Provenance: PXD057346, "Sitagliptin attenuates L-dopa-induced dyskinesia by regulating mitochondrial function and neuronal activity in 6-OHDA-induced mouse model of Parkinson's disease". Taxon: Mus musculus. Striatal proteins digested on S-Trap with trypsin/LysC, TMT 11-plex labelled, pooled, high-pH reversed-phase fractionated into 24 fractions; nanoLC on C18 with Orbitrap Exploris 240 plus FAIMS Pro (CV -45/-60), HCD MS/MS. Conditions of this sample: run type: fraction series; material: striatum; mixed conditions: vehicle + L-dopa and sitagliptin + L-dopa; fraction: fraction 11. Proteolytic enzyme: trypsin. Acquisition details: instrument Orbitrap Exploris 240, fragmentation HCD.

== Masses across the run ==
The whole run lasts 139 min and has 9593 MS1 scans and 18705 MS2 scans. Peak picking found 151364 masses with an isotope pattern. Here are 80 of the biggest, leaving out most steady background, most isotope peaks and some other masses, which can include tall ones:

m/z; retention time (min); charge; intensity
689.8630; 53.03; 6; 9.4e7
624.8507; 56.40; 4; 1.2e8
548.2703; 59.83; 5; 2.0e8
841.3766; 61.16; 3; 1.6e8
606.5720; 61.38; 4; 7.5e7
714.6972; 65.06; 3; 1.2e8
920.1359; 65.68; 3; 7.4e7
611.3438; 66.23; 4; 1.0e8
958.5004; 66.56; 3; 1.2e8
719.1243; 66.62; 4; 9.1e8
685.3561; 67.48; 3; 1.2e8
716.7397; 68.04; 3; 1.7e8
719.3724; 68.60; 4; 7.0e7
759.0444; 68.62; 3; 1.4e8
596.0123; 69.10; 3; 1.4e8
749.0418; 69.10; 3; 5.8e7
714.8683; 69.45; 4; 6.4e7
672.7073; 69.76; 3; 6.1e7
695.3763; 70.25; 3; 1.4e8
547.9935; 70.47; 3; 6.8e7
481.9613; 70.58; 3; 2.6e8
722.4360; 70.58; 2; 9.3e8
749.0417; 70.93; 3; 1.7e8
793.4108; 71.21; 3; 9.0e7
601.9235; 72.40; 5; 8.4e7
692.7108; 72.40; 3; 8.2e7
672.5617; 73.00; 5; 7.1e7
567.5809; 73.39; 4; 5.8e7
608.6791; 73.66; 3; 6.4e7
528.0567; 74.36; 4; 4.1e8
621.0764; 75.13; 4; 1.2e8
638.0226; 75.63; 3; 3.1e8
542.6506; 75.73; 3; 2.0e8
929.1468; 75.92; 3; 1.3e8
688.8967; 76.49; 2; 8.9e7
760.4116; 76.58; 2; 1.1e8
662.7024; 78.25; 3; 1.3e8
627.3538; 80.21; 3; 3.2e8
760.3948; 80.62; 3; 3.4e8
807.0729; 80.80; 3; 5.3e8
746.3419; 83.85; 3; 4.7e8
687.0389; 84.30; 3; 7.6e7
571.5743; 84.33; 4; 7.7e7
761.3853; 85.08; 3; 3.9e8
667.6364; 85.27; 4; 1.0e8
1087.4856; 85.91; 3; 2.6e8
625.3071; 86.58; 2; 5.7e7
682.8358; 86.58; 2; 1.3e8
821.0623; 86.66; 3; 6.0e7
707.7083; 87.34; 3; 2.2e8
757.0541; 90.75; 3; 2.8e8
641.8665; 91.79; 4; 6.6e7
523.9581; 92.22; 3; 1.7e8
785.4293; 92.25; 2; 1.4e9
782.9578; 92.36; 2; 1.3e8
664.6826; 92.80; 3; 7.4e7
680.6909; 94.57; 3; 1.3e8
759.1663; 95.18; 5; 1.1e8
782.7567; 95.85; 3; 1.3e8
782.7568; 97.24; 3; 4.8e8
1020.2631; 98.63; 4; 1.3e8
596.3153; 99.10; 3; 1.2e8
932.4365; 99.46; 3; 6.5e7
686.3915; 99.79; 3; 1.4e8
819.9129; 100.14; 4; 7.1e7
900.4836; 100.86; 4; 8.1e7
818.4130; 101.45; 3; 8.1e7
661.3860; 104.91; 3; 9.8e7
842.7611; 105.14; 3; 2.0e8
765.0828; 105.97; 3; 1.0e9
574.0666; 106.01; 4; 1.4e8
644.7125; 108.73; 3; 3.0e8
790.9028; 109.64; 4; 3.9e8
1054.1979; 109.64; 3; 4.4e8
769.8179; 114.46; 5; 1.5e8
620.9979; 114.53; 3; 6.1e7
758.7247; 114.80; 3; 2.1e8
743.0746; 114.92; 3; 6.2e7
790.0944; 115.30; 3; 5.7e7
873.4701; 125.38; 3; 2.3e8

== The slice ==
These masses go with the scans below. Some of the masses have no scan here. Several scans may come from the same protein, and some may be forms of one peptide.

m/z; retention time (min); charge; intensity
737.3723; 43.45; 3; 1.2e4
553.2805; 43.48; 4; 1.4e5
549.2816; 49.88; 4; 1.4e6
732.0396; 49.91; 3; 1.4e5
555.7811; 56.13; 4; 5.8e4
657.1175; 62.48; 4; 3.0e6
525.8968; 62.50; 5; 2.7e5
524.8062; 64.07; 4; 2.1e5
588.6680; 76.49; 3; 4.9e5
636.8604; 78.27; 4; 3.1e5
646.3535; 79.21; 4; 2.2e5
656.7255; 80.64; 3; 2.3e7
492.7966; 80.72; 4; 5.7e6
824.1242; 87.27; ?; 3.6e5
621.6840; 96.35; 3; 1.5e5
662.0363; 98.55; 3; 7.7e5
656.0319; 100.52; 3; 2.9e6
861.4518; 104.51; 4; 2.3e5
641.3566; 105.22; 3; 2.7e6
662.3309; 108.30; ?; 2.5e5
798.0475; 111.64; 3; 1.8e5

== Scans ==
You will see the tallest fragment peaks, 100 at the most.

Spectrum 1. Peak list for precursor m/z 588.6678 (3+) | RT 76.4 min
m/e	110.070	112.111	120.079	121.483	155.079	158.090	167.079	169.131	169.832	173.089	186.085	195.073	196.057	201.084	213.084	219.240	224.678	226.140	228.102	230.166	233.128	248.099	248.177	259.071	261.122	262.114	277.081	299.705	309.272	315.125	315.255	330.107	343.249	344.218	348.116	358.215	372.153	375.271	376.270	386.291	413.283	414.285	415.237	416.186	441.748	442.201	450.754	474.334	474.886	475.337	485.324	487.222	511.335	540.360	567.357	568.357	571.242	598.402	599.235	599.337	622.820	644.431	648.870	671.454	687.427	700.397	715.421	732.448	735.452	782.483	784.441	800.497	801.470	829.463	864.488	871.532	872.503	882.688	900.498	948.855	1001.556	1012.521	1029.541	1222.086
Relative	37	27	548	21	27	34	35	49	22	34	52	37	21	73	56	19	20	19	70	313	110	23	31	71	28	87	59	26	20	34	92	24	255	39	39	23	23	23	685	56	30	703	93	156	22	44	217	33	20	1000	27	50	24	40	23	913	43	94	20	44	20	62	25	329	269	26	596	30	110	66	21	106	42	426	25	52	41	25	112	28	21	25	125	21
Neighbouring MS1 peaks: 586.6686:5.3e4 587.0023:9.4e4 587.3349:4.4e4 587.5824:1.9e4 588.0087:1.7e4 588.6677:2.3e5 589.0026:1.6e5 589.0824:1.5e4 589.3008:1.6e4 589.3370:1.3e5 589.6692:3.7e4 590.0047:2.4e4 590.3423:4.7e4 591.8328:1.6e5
Top candidate: [+229.1629]-LAPGFNAEM[+15.9949]IVK[+229.1629]
Confidence: very strong, 99%
Protein: Peptidyl-prolyl cis-trans isomerase FKBP9 (Fkbp9, Q9Z247)
Labelled peaks:
120.08: Imm-F
155.08: int(PG)
158.09: int(NA-CO)
173.09: int(AE-CO)
186.09: int(NA)
201.08: int(AE)
230.17: tag ion
233.13: int(M[+15.9949]I-CO)
259.07: int(EM[+15.9949]-H2O)
261.12: int(M[+15.9949]I)
262.11: int(FN)
277.08: int(EM[+15.9949])
315.13: int(NAE)
315.26: a1+
330.11: int(AEM[+15.9949]-H2O)
343.25: b1+
348.12: int(AEM[+15.9949])
376.27: y1+
386.29: a2+
414.29: b2+
416.19: int(PGFN)
475.34: y2+
487.22: int(PGFNA)
511.34: b3+
540.36: a4+
568.36: b4+
671.45: y4-CH4SO+
687.43: a5+
715.42: b5+
735.45: y4+
800.50: y5-CH4SO+
801.47: a6+
829.46: b6+
864.49: y5+
871.53: y6-CH4SO+
872.50: a7+
900.50: b7+
1012.52: b8-NH3+
1029.54: b8+

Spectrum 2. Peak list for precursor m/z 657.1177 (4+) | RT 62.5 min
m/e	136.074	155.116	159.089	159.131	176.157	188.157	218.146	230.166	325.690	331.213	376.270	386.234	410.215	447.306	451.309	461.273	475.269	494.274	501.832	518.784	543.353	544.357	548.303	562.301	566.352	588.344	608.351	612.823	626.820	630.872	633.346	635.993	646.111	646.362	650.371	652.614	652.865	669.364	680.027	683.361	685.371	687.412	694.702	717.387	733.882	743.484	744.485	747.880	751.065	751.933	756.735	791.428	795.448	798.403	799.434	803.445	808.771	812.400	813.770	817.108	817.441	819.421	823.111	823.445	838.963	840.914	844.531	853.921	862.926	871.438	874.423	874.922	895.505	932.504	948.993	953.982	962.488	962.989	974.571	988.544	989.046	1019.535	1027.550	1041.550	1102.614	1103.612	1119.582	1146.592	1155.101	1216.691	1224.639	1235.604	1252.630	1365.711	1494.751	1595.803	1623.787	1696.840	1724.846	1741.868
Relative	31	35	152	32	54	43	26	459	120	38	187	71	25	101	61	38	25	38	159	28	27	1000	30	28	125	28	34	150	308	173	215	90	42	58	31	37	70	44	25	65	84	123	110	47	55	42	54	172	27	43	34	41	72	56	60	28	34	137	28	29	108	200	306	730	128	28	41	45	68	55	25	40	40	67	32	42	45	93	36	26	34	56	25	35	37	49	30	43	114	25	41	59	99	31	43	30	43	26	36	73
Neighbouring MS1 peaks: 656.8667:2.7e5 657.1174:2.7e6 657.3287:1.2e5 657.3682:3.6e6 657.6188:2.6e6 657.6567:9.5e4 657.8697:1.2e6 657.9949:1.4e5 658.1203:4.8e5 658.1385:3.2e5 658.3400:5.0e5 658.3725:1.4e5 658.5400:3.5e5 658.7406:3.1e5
Top candidate: [+229.1629]-TYRWLSSEIEETK[+229.1629]PAK[+229.1629]
Confidence: very strong, 99%
Protein: NADH dehydrogenase [ubiquinone] 1 alpha subcomplex subunit 9, mitochondrial (Ndufa9, Q9DC69)
Labelled peaks:
136.07: Imm-Y
159.09: Imm-W
230.17: tag ion
325.69: b3++
331.21: b1+
376.27: y1+
410.22: b4-NH3++
447.31: y2+
451.31: y4++
475.27: b5++
494.27: b2+
501.83: y5++
518.78: b6++
544.36: y3+
562.30: b7++
566.35: y6++
588.34: int(ETK[+229.1629])
626.82: b8++
630.87: y7++
633.35: b3-NH3+
650.37: b3+
652.61: p-H2O++++
652.87: p-NH3++++
683.36: b9++
687.41: y8++
694.70: b13+++
717.39: int(EETK[+229.1629])
747.88: b10++
751.93: y9++
795.45: y10++
812.40: b11++
819.42: b4-NH3+
838.96: y11++
853.92: b12-H2O++
862.93: b12++
895.51: y12++
932.50: b5-NH3+
988.54: y13++
989.05: y13++ isotope
1019.54: b6-NH3+
1041.55: b13++
1224.64: a8+
1235.60: b8-NH3+
1252.63: b8+
1365.71: b9+
1494.75: b10+
1595.80: a11+
1623.79: b11+
1696.84: a12+
1724.85: b12+

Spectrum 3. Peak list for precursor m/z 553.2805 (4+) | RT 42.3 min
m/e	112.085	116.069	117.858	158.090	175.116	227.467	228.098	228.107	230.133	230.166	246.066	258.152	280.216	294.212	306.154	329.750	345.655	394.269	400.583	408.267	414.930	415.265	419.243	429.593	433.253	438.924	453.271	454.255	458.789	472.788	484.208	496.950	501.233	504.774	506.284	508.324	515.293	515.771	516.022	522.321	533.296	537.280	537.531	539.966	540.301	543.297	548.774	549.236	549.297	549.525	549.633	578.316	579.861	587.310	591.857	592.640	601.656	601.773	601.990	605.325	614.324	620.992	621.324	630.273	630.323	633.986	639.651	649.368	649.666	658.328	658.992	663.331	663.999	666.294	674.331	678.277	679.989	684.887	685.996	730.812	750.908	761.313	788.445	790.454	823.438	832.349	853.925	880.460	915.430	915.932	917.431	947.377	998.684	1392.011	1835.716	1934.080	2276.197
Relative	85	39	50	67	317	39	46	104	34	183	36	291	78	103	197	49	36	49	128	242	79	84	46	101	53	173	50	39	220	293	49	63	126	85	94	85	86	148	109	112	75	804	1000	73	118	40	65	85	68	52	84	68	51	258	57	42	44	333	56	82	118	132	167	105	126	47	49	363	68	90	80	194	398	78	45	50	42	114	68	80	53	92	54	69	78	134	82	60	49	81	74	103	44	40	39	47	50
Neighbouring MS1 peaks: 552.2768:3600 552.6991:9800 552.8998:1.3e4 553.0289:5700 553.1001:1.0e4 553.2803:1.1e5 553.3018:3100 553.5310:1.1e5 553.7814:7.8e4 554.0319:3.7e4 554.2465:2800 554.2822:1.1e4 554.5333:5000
Top candidate: [+229.1629]-K[+229.1629]VEEVRDAM[+15.9949]ENEMR
Confidence: very strong, 99%
Protein: MICOS complex subunit Mic60 (Immt, Q8CAQ8)
Labelled peaks:
112.09: Imm-R-NH3
158.09: y1-NH3+
175.12: y1+
230.17: tag ion
294.21: b1++
306.15: y2+
400.58: b6+++
408.27: b3++
438.92: b7+++
472.79: b4++
522.32: b5++
537.28: p-CH4SO++++
537.53: p-CH4SO++++ isotope
548.77: p-H2O++++
549.24: y4+
591.86: b6-NH3++
592.64: b11+++
649.37: b7-NH3++
678.28: y5+
684.89: b8-NH3++
761.31: y6-CH4SO+
832.35: y7-CH4SO+
947.38: y8-CH4SO+

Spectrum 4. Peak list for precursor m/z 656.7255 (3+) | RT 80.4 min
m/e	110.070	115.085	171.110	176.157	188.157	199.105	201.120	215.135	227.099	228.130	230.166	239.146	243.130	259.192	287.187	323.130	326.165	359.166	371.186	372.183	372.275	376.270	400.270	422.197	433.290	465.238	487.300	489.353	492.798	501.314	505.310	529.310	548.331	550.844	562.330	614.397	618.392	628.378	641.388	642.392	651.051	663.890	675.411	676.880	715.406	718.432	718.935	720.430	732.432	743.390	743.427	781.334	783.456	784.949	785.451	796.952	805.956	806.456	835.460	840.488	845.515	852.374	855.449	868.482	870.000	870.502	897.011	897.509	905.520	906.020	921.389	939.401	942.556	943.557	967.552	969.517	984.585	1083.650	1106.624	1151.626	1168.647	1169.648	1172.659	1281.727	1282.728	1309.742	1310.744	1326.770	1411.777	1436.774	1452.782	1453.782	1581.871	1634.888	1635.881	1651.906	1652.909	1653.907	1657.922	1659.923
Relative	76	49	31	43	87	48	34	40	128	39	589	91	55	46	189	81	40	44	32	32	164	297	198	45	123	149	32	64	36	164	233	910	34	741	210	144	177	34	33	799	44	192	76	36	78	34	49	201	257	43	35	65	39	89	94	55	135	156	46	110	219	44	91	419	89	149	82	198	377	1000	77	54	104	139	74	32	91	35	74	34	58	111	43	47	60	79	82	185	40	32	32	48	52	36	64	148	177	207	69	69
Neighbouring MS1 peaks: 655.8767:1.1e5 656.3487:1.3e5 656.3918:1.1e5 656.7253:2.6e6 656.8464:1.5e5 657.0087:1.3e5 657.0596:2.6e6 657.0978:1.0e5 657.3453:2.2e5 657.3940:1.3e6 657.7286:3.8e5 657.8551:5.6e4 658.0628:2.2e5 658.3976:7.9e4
Top candidate: [+229.1629]-GIEIPEVRLNLEK[+229.1629]
Confidence: very strong, 99%
Protein: Dihydrolipoyl dehydrogenase, mitochondrial (Dld, O08749)
Labelled peaks:
199.11: int(PE-CO)
215.14: int(IE-CO)
227.10: int(PE)
228.13: int(LN)
230.17: tag ion
243.13: int(IE)
259.19: a1+
287.19: b1+
326.17: int(PEV)
372.28: a2+
376.27: y1+
400.27: b2+
487.30: y2-H2O+
492.80: y6-NH3++
501.31: y6++
505.31: y2+
529.31: b3+
550.84: y7++
562.33: b8++
614.40: a4+
618.39: y3+
642.39: b4+
651.05: p-NH3+++
663.89: y9++
715.41: y4-NH3+
720.43: y10++
732.43: y4+
784.95: y11++
785.45: y11++ isotope
796.95: b12++
840.49: a6+
845.52: y5+
868.48: b6+
967.55: b7+
984.59: y6-NH3+
1083.65: y7-NH3+
1106.62: b8-NH3+
1309.74: y9-NH3+
1310.74: y9-NH3+ isotope
1326.77: y9+

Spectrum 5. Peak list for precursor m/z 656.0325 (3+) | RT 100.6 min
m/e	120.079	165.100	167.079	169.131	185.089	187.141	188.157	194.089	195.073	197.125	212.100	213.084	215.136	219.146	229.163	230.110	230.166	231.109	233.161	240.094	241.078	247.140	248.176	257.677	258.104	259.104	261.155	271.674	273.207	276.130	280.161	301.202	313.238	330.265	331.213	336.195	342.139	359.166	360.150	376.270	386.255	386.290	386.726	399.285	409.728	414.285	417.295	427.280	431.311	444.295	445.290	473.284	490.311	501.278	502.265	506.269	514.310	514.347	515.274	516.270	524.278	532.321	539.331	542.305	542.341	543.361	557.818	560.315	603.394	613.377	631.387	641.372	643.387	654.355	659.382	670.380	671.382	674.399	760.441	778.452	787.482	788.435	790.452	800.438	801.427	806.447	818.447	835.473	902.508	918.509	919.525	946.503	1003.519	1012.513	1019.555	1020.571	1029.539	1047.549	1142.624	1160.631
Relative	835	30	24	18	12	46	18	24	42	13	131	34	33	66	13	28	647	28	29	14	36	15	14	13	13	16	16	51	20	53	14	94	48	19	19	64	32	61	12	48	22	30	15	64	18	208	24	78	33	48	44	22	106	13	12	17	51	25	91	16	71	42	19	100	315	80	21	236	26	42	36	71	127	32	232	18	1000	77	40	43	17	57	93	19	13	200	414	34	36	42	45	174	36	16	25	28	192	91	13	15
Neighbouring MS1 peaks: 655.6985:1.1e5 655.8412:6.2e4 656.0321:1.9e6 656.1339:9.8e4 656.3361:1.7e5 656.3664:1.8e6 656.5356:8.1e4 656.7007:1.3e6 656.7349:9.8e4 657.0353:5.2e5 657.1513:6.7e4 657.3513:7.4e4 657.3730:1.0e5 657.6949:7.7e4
Top candidate: [+229.1629]-AIQEFQTLFVDS[-18.0106]K[+229.1629]
Confidence: strong, 90%
Protein: Acyl-coenzyme A thioesterase THEM4 (Them4, Q3UUI3)
Labelled peaks:
120.08: Imm-F
187.14: int(TL-CO)
197.13: int(TL-H2O)
212.10: int(QT-H2O)
215.14: int(TL)
219.15: int(FV-CO)
230.11: int(QT)
230.17: tag ion
233.16: int(LF-CO)
240.09: int(QE-H2O)
247.14: int(FV)
258.10: int(QE)
261.16: int(LF)
273.21: a1+
276.13: int(FQ)
301.20: b1+
376.27: y1+
386.29: a2+
414.29: b2+
427.28: y2-H2O+
445.29: y2+
514.35: a3+
542.31: y3-H2O+
542.34: b3+
560.32: y3+
641.37: y4-H2O+
643.39: a4+
654.36: b4-NH3+
659.38: y4+
671.38: b4+
788.44: y5-H2O+
790.45: a5+
800.44: b5-H2O+
801.43: b5-NH3+
806.45: y5+
818.45: b5+
902.51: y6-NH3+
918.51: a6+
919.53: y6+
946.50: b6+
1019.56: a7+
1020.57: y7+
1029.54: b7-H2O+
1047.55: b7+
1142.62: b8-H2O+
1160.63: b8+

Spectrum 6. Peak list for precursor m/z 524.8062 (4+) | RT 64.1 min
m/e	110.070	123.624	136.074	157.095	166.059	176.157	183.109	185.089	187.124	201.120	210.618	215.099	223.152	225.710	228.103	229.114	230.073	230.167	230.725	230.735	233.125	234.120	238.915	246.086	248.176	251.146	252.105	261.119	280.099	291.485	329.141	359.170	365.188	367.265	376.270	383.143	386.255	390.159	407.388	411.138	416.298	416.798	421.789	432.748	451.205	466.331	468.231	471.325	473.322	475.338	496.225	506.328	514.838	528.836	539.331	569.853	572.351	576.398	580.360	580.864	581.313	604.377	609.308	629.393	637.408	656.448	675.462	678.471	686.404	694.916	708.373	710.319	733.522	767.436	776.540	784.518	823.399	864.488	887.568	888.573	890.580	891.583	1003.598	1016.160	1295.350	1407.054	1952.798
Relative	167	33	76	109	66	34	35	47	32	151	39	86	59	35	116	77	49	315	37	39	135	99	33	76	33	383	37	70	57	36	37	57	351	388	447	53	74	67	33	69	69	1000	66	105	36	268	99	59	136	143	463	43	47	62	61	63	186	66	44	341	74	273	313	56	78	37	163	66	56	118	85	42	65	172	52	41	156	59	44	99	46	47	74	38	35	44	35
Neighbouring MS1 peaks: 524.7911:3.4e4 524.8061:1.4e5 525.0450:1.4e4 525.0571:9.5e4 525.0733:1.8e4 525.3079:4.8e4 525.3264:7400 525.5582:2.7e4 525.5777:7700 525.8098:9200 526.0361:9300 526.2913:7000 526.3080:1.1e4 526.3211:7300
Top candidate: LHNMIVDLDNVVK[+229.1629]K[+229.1629]
Confidence: very strong, 99%
Protein: MICOS complex subunit Mic60 (Immt, Q8CAQ8)
Labelled peaks:
110.07: Imm-H
201.12: int(DL-CO)
215.10: int(VD)
223.15: a2+
229.11: int(DL)
230.07: int(DN)
230.17: tag ion
246.09: int(NM)
251.15: b2+
252.11: int(HN)
329.14: int(DNV)
359.17: int(NMI)
365.19: b3+
367.27: y2++
376.27: y1+
383.14: int(HNM)
416.80: y3++
466.33: y4++
468.23: a4+
496.23: b4+
514.84: y5-NH3++
572.35: y6-NH3++
580.86: y6++
581.31: a5+
609.31: b5+
637.41: y7++
686.40: y8-NH3++
694.92: y8++
708.37: b6+
733.52: y2+
823.40: b7+

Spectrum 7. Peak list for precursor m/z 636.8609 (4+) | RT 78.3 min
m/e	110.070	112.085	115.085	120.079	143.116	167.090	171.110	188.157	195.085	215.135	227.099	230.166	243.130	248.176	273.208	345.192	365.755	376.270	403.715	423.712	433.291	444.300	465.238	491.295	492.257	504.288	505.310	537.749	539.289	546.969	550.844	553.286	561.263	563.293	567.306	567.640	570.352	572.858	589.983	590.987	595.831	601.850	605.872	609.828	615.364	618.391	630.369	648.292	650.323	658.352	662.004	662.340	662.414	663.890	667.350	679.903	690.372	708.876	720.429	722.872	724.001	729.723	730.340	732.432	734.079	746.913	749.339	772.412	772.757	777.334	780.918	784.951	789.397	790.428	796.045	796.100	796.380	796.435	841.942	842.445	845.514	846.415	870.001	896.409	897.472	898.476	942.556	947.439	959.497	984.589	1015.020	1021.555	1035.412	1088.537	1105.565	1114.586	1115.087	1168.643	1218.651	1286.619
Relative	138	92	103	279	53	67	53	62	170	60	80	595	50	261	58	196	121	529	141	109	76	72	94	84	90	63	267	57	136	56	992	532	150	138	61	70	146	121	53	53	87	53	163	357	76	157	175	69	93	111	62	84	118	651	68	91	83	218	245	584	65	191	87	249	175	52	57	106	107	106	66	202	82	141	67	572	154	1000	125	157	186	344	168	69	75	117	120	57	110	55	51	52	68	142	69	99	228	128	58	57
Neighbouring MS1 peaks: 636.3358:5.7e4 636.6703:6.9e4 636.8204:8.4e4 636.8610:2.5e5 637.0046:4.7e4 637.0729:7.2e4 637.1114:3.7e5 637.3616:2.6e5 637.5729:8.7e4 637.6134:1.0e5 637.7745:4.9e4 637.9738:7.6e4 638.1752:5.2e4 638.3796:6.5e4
Compared with scan 4, the neutral mass is about 576.26 Da heavier. The peaks in common include that scan's y2+, y3+, y4+, y5+, y7++, y9++, y10++ and y11++. Shifted by that mass: that scan's b3+ to 1105.57 (b8+ here), b4+ to 1218.65 (b9+ here).
Top candidate: [+229.1629]-DFASRGIEIPEVRLNLEK[+229.1629]
Confidence: very strong, 99%
Protein: Dihydrolipoyl dehydrogenase, mitochondrial (Dld, O08749)
Labelled peaks:
112.09: Imm-R-NH3
120.08: Imm-F
143.12: int(GI-CO)
171.11: int(GI)
215.14: int(IE-CO)
227.10: int(PE)
230.17: tag ion
243.13: int(IE)
345.19: b1+
376.27: y1+
403.72: b5++
423.71: b6-NH3++
492.26: b2+
505.31: y2+
550.84: y7++
553.29: b8++
563.29: b3+
567.31: b13+++
567.64: b13+++ isotope
609.83: b9++
615.36: y8++
618.39: y3+
650.32: b4+
658.35: b10++
663.89: y9++
720.43: y10++
722.87: b11++
732.43: y4+
734.08: y17+++
772.41: b12++
784.95: y11++
789.40: b5-NH3+
841.94: b13-NH3++
842.45: b13-NH3++ isotope
845.51: y5+
846.42: b6-NH3+
870.00: y13++
898.48: b14-NH3++
959.50: b7-NH3+
984.59: y6-NH3+
1088.54: b8-NH3+
1105.57: b8+
1218.65: b9+
Probable second peptide in the scan: [+229.1629]-DTDSEEEIREAFRVFDK[+229.1629] (4+), giving y2+ 491.30, b3+ 561.26, b4+ 648.29, b5+ 777.33, b7+ 1035.41

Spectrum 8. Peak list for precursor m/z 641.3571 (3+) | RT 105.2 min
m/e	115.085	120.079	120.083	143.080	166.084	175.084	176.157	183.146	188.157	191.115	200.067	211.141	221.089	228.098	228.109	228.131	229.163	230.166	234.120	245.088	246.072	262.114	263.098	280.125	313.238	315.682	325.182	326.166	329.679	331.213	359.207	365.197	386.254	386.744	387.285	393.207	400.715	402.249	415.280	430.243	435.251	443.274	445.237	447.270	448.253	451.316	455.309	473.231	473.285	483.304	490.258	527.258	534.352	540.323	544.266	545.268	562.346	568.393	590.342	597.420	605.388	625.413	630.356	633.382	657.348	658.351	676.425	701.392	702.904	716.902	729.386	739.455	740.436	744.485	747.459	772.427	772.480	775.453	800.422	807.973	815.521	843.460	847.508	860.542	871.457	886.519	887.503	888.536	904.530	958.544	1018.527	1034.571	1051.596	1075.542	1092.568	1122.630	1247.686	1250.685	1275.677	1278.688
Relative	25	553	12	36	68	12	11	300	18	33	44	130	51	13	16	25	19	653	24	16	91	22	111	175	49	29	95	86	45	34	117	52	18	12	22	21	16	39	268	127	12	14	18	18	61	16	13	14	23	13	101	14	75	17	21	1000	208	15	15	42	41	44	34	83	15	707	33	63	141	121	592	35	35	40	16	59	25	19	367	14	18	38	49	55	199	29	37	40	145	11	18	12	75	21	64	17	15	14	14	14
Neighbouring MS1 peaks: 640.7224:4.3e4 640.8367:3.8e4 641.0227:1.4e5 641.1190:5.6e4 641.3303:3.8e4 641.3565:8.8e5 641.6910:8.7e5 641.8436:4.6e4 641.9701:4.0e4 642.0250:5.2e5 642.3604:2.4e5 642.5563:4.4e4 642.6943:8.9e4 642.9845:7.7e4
Top candidate: [+229.1629]-EAN[+0.9840]LAAAFGK[+229.1629]PINF
Confidence: very strong, 99%
Protein: Dihydrolipoyl dehydrogenase, mitochondrial (Dld, O08749)
Labelled peaks:
115.09: int(AA-CO)
120.08: Imm-F
143.08: int(AA)
166.08: y1+
183.15: int(PI-CO)
211.14: int(PI)
228.13: int(IN)
230.17: tag ion
262.11: y2-H2O+
263.10: y2-NH3+
280.13: y2+
325.18: int(PIN)
331.21: a1+
359.21: b1+
387.29: int(GK[+229.1629]-CO)
393.21: y3+
402.25: a2+
415.28: int(GK[+229.1629])
430.24: b2+
455.31: int(K[+229.1629]P)
473.23: y4-NH3+
490.26: y4+
527.26: b3-H2O+
545.27: b3+
562.35: int(FGK[+229.1629])
568.39: int(K[+229.1629]PI)
625.41: int(GK[+229.1629]PI)
630.36: a4+
633.38: int(AFGK[+229.1629])
658.35: b4+
701.39: a5+
716.90: b10++
729.39: b5+
772.43: a6+
800.42: b6+
843.46: a7+
847.51: y5+
871.46: b7+
887.50: y6-NH3+
904.53: y6+
1018.53: b8+
1034.57: y7-NH3+
1051.60: y7+
1075.54: b9+
1122.63: y8+
1247.69: y10-NH3+

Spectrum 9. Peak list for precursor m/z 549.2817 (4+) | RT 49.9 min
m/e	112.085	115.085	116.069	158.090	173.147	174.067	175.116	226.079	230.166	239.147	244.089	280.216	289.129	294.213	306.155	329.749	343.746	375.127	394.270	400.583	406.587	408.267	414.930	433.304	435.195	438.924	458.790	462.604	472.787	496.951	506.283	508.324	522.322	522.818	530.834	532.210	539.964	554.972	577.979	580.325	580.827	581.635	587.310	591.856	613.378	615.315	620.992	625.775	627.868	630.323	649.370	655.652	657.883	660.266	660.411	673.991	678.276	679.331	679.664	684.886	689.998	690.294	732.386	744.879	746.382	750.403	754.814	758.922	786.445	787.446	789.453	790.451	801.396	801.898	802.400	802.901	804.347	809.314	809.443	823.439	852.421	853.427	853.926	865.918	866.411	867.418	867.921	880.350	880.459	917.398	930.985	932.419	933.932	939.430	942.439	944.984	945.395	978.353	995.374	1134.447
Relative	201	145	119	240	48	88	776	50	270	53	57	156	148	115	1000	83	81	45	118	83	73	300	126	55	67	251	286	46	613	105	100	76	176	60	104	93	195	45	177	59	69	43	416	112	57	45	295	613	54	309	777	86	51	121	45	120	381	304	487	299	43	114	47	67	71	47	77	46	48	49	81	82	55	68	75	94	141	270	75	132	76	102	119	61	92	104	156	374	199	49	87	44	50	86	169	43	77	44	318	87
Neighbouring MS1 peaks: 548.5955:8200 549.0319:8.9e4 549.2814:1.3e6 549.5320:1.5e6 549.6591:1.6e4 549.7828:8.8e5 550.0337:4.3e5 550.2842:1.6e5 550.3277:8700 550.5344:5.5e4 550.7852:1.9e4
Against scan 3, the neutral mass is about 16.00 Da lighter. The peaks in common include that scan's b3++, b4++, b5++, b6+++, b7+++, y1+, y2+ and y5+. Shifted by that mass, divided by the ion's charge: that scan's b11+++ to 587.31.
Top candidate: [+229.1629]-K[+229.1629]VEEVRDAMENEMR
Confidence: very strong, 99%
Protein: MICOS complex subunit Mic60 (Immt, Q8CAQ8)
Labelled peaks:
112.09: Imm-R-NH3
158.09: y1-NH3+
175.12: y1+
226.08: int(EN-H2O)
230.17: tag ion
244.09: int(EN)
289.13: y2-NH3+
294.21: b1++
306.16: y2+
343.75: b2++
375.13: int(MEN)
400.58: b6+++
408.27: b3++
435.20: y3+
438.92: b7+++
462.60: b8+++
472.79: b4++
506.28: b9+++
522.32: b5++
532.21: y4-NH3+
587.31: b11+++
591.86: b6-NH3++
625.78: y10++
630.32: b12+++
649.37: b7-NH3++
657.88: b7++
660.27: y5-H2O+
678.28: y5+
684.89: b8-NH3++
690.29: y11++
750.40: b9-NH3++
754.81: y12++
758.92: b9++
804.35: y13++
809.31: y6+
823.44: b10++
880.35: y7+
880.46: b11++
944.98: b12++
978.35: y8-NH3+
995.37: y8+
1134.45: y9-NH3+

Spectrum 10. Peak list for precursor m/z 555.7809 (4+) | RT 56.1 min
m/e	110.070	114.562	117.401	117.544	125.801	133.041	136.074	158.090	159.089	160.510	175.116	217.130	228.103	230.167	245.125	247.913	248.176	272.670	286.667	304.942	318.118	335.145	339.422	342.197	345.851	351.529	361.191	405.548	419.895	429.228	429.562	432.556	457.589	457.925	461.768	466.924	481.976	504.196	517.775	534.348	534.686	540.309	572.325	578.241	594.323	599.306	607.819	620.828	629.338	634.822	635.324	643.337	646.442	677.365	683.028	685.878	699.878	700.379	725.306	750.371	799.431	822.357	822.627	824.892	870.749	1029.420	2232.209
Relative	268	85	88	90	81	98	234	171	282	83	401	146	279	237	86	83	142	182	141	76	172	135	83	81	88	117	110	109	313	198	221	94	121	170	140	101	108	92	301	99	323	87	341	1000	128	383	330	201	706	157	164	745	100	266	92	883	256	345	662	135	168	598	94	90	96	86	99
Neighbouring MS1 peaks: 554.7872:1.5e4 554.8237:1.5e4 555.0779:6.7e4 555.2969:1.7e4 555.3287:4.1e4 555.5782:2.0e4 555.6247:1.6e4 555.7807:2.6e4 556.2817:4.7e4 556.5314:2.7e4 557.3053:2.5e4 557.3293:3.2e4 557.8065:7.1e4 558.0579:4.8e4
Top candidate: [+229.1629]-RGEPPREYALPFGWC[+57.0215]R
Confidence: very strong, 99%
Protein: Neuralized-like protein 4 (Neurl4, Q5NCX5)
Labelled peaks:
133.04: Imm-C(cam)
136.07: Imm-Y
158.09: y1-NH3+
159.09: Imm-W
175.12: y1+
217.13: int(PF-CO)
230.17: tag ion
245.13: int(PF)
286.67: b3++
318.12: y2-NH3+
335.15: y2+
405.55: b8+++
429.23: b9+++
429.56: b9+++ isotope
461.77: b6++
466.92: b10+++
504.20: y3-NH3+
517.78: b7-NH3++
572.33: b3+
578.24: y4+
599.31: b8-NH3++
607.82: b8++
634.82: b9-NH3++
635.32: b9-NH3++ isotope
643.34: b9++
699.88: b10++
700.38: b10++ isotope
725.31: y5+
822.36: y6+
824.89: y13++

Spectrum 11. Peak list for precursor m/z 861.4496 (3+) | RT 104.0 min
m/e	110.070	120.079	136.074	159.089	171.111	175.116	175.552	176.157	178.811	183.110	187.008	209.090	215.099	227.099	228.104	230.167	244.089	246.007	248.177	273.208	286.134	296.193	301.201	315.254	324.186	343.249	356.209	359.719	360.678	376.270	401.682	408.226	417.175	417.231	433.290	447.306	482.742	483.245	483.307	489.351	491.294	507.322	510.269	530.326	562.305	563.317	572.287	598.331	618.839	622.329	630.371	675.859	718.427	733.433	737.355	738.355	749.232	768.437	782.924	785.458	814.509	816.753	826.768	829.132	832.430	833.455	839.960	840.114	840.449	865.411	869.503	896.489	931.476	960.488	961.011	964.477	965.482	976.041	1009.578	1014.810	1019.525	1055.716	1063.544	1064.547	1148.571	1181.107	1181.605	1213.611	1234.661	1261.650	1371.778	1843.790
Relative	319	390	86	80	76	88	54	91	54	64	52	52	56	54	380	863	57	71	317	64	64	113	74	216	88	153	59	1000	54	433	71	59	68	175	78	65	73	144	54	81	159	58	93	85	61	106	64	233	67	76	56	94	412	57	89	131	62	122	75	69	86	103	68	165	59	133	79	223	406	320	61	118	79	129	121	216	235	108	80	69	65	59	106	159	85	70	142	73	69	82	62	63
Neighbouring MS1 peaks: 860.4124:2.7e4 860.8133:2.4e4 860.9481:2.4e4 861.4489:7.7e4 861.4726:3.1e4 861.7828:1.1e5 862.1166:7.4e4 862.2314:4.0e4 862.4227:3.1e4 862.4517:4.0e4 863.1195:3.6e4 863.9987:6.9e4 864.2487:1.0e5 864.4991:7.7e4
Top candidate: [+229.1629]-LM[+15.9949]GDLGQLTFLEWDARDK[+229.1629]
Confidence: very strong, 99%
Protein: NADH dehydrogenase [ubiquinone] 1 alpha subcomplex subunit 9, mitochondrial (Ndufa9, Q9DC69)
Labelled peaks:
120.08: Imm-F
159.09: Imm-W
230.17: tag ion
286.13: int(GDL)
315.25: a1+
343.25: b1+
359.72: y4++
376.27: y1+
408.23: y5-H2O++
417.23: y5++
483.31: b3-CH4SO+
491.29: y2+
510.27: y6++
598.33: b4-CH4SO+
622.33: y8-H2O++
630.37: y3-NH3+
718.43: y4+
768.44: b6-CH4SO+
832.43: b6+
833.46: y5+
840.11: p-CH4SO+++
840.45: p-CH4SO+++ isotope
896.49: b7-CH4SO+
960.49: b7+
961.01: y14++
1009.58: b8-CH4SO+
1019.53: y6+
1148.57: y7+
1261.65: y8+

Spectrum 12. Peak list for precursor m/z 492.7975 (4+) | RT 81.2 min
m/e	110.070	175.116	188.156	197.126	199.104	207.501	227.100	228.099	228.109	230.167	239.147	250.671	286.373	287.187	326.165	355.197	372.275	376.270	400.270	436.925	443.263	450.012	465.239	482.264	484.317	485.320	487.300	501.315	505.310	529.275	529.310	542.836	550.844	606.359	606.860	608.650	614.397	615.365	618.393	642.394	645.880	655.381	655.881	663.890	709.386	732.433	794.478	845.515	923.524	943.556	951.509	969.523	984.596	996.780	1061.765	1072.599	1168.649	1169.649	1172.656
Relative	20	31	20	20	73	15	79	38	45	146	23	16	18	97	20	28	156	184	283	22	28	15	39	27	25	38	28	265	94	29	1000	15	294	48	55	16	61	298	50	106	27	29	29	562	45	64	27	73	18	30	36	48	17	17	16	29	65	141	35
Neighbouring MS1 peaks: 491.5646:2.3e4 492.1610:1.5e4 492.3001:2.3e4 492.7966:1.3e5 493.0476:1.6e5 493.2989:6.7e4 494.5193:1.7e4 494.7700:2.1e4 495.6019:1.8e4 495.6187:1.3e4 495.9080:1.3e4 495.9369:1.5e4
The same neutral mass as scan 4, in a different charge state. Shared peaks include that scan's y1+, y2+, y3+, y4+, y5+, y6++, y7++ and y9++.
Top candidate: [+229.1629]-GIEIPEVRLNLEK[+229.1629]
Confidence: very strong, 99%
Protein: Dihydrolipoyl dehydrogenase, mitochondrial (Dld, O08749)
Labelled peaks:
199.10: int(PE-CO)
227.10: int(PE)
230.17: tag ion
287.19: b1+
326.17: int(PEV)
372.28: a2+
376.27: y1+
400.27: b2+
482.26: int(PEVR)
487.30: y2-H2O+
501.32: y6++
505.31: y2+
529.31: b3+
550.84: y7++
606.36: y8-H2O++
606.86: y8-H2O++ isotope
614.40: a4+
615.37: y8++
618.39: y3+
642.39: b4+
655.38: y9-NH3++
655.88: y9-NH3++ isotope
663.89: y9++
709.39: int(PEVRLN)
732.43: y4+
845.52: y5+
984.60: y6-NH3+

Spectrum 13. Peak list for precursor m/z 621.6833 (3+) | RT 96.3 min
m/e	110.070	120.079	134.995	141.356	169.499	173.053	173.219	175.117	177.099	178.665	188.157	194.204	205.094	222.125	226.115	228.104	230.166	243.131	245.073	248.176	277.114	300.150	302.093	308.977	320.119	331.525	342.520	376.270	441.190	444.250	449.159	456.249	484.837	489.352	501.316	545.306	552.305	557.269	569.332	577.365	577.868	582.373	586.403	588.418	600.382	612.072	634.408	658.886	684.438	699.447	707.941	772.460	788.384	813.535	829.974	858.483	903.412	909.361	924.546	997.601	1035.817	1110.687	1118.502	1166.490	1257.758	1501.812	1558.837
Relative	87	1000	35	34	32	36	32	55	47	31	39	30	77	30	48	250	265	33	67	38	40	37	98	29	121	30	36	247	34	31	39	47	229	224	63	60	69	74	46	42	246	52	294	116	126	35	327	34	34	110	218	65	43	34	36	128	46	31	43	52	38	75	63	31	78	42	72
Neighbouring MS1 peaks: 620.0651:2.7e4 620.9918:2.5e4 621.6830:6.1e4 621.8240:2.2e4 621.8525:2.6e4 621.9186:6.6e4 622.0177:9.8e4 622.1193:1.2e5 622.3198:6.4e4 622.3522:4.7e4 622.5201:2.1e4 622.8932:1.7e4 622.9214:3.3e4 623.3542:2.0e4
Top candidate: FGDEFLGELRLPLK[+229.1629]
Confidence: very strong, 99%
Protein: Ras GTPase-activating protein 3 (Rasa3, Q60790)
Labelled peaks:
120.08: Imm-F
173.05: int(GD)
177.10: a2+
205.09: b2+
230.17: tag ion
243.13: int(EL)
245.07: int(DE)
277.11: int(EF)
300.15: int(LGE)
302.09: int(GDE)
320.12: b3+
376.27: y1+
449.16: b4+
456.25: int(GELR)
484.84: y6++
489.35: y2+
577.87: y8++
586.40: y3+
634.41: y9++
707.94: y10++
772.46: y11++
829.97: y12++
858.48: y13++

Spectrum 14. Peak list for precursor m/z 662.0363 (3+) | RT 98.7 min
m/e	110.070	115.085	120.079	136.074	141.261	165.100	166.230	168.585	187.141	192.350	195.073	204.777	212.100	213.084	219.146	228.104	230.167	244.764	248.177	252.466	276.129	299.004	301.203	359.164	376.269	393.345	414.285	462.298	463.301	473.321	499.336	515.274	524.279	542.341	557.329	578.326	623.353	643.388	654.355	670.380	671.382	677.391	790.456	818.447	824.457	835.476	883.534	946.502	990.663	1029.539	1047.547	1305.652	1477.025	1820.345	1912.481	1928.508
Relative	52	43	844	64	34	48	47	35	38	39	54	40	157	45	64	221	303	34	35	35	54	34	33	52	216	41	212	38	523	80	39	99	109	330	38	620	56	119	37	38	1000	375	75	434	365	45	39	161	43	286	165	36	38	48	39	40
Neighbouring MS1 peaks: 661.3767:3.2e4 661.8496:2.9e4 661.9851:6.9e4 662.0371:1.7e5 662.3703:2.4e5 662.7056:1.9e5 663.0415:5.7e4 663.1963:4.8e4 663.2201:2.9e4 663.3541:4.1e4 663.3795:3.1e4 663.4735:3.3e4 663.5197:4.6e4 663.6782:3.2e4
Against scan 5, the neutral mass is about 18.01 Da heavier. Recurring here: that scan's b1+, b2+, b3+, b4+, b5+, b6+, b7+ and y1+. Moved by the same mass: scan 5's y2+ to 463.30, y3+ to 578.33, y4+ to 677.39, y5+ to 824.46.
Top candidate: [+229.1629]-AIQEFQTLFVDSK[+229.1629]
Confidence: very strong, 99%
Protein: Acyl-coenzyme A thioesterase THEM4 (Them4, Q3UUI3)
Labelled peaks:
120.08: Imm-F
230.17: tag ion
276.13: int(FQ)
301.20: b1+
376.27: y1+
414.29: b2+
463.30: y2+
542.34: b3+
578.33: y3+
643.39: a4+
654.36: b4-NH3+
671.38: b4+
677.39: y4+
790.46: a5+
818.45: b5+
824.46: y5+
946.50: b6+
1029.54: b7-H2O+
1047.55: b7+

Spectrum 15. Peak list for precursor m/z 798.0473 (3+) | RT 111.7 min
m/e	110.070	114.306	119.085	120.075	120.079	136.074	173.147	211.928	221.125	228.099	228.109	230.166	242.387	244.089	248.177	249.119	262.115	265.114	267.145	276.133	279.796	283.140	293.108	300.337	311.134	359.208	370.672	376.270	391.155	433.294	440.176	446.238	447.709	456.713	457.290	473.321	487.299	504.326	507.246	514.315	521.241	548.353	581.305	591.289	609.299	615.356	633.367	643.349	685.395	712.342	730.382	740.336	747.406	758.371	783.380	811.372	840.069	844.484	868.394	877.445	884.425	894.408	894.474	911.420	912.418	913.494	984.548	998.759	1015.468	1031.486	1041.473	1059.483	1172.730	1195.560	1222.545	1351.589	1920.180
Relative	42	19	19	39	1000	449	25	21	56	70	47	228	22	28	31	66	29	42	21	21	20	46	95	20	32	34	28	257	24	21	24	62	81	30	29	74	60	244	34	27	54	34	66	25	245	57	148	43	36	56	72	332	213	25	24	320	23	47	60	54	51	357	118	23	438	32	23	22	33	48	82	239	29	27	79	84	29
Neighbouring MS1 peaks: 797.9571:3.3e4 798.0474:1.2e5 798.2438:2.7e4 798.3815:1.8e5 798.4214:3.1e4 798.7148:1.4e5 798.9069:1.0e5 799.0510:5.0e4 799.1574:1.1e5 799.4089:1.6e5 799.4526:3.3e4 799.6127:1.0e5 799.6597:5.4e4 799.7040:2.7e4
Top candidate: [+229.1629]-ESYMATFYEFFNEQK[+229.1629]
Confidence: very strong, 99%
Protein: Ras GTPase-activating protein 3 (Rasa3, Q60790)
Labelled peaks:
120.08: Imm-F
136.07: Imm-Y
221.13: int(TF-CO)
230.17: tag ion
244.09: int(NE)
249.12: int(TF)
262.12: int(FN)
265.11: int(YE-CO)
283.14: int(FY-CO)
293.11: int(YE)
311.13: int(FY)
359.21: b1+
376.27: y1+
391.16: int(FNE)
440.18: int(FYE)
446.24: b2+
487.30: y2-NH3+
504.33: y2+
581.31: a3+
591.29: b3-H2O+
609.30: b3+
615.36: y3-H2O+
633.37: y3+
712.34: a4+
730.38: y4-NH3+
740.34: b4+
747.41: y4+
783.38: a5+
811.37: b5+
877.45: y5-NH3+
884.43: a6+
894.41: b6-H2O+
894.47: y5+
912.42: b6+
1031.49: a7+
1041.47: b7-H2O+
1059.48: b7+
1222.55: b8+
1351.59: b9+

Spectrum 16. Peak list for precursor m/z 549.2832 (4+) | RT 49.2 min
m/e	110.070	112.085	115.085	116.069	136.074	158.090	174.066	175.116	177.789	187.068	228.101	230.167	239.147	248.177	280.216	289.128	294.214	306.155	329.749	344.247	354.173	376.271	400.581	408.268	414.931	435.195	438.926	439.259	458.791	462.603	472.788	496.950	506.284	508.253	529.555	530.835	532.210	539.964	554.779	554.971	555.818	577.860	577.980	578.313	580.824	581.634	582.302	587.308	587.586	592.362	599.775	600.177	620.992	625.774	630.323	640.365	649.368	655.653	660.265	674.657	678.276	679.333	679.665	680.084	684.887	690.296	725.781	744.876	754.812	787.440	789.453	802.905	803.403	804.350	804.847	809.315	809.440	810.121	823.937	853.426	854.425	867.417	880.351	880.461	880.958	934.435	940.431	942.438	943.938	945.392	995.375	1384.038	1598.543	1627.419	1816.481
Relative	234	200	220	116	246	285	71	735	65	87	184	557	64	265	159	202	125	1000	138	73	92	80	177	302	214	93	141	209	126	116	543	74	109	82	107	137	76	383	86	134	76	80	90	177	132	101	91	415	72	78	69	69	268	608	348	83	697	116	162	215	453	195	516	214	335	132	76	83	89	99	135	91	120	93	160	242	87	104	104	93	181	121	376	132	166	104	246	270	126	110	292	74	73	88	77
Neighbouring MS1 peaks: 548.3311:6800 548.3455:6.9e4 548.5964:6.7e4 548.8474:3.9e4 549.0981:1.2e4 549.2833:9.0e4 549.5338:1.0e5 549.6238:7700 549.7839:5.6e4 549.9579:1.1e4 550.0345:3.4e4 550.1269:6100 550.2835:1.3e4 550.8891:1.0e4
The same precursor as scan 9. The peaks in common include scan 9's y5+, y6+, y7+, y8+, y10++, y11++, y12++ and y13++.
Top candidate: [+229.1629]-K[+229.1629]VEEVRDAMENEMR
Confidence: very strong, 99%
Protein: MICOS complex subunit Mic60 (Immt, Q8CAQ8)
Labelled peaks:
112.09: Imm-R-NH3
158.09: y1-NH3+
175.12: y1+
187.07: int(DA)
230.17: tag ion
289.13: y2-NH3+
294.21: b1++
306.16: y2+
400.58: b6+++
408.27: b3++
435.20: y3+
438.93: b7+++
439.26: b7+++ isotope
462.60: b8+++
472.79: b4++
506.28: b9+++
532.21: y4-NH3+
587.31: b11+++
625.77: y10++
630.32: b12+++
649.37: b7-NH3++
660.27: y5-H2O+
678.28: y5+
684.89: b8-NH3++
690.30: y11++
754.81: y12++
804.35: y13++
804.85: y13++ isotope
809.32: y6+
880.35: y7+
880.46: b11++
880.96: b11++ isotope
995.38: y8+

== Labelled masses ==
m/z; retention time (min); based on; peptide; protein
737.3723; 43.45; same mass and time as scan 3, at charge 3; [+229.1629]-K[+229.1629]VEEVRDAM[+15.9949]ENEMR; Immt
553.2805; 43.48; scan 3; [+229.1629]-K[+229.1629]VEEVRDAM[+15.9949]ENEMR; Immt
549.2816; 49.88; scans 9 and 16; [+229.1629]-K[+229.1629]VEEVRDAMENEMR; Immt
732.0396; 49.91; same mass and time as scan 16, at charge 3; [+229.1629]-K[+229.1629]VEEVRDAMENEMR; Immt
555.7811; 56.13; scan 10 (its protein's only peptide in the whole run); [+229.1629]-RGEPPREYALPFGWC[+57.0215]R; Neurl4 (rests on one peptide)
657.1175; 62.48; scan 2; [+229.1629]-TYRWLSSEIEETK[+229.1629]PAK[+229.1629]; Ndufa9
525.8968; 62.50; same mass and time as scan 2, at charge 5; [+229.1629]-TYRWLSSEIEETK[+229.1629]PAK[+229.1629]; Ndufa9
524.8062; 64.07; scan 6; LHNMIVDLDNVVK[+229.1629]K[+229.1629]; Immt
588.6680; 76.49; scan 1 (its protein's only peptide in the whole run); [+229.1629]-LAPGFNAEM[+15.9949]IVK[+229.1629]; Fkbp9 (rests on one peptide)
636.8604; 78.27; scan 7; [+229.1629]-DFASRGIEIPEVRLNLEK[+229.1629]; Dld
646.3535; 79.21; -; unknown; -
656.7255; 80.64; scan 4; [+229.1629]-GIEIPEVRLNLEK[+229.1629]; Dld
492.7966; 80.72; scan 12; [+229.1629]-GIEIPEVRLNLEK[+229.1629]; Dld
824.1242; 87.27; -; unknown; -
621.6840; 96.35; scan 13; FGDEFLGELRLPLK[+229.1629]; Rasa3
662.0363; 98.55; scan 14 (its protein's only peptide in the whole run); [+229.1629]-AIQEFQTLFVDSK[+229.1629]; Them4 (rests on one peptide)
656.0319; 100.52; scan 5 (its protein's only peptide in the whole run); [+229.1629]-AIQEFQTLFVDS[-18.0106]K[+229.1629]; Them4 (rests on one peptide)
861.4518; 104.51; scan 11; [+229.1629]-LM[+15.9949]GDLGQLTFLEWDARDK[+229.1629]; Ndufa9
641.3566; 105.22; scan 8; [+229.1629]-EAN[+0.9840]LAAAFGK[+229.1629]PINF; Dld
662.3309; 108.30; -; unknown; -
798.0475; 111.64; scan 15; [+229.1629]-ESYMATFYEFFNEQK[+229.1629]; Rasa3

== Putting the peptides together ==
- Scans 2 and 11: 2 peptides of NADH dehydrogenase [ubiquinone] 1 alpha subcomplex subunit 9, mitochondrial (Ndufa9, Q9DC69). These scans cover residues 96-113 and 358-373 of its 377 residues.
- Scans 3, 6, 9 and 16: 2 peptides of MICOS complex subunit Mic60 (Immt, Q8CAQ8). These scans cover residues 330-343 and 466-479 of its 757 residues.
- Scans 4, 7, 8 and 12: 3 peptides of Dihydrolipoyl dehydrogenase, mitochondrial (Dld, O08749). These scans cover residues 105-122 and 496-509 of its 509 residues.
- Scans 13 and 15: 2 peptides of Ras GTPase-activating protein 3 (Rasa3, Q60790). These scans cover residues 238-251 and 535-549 of its 834 residues.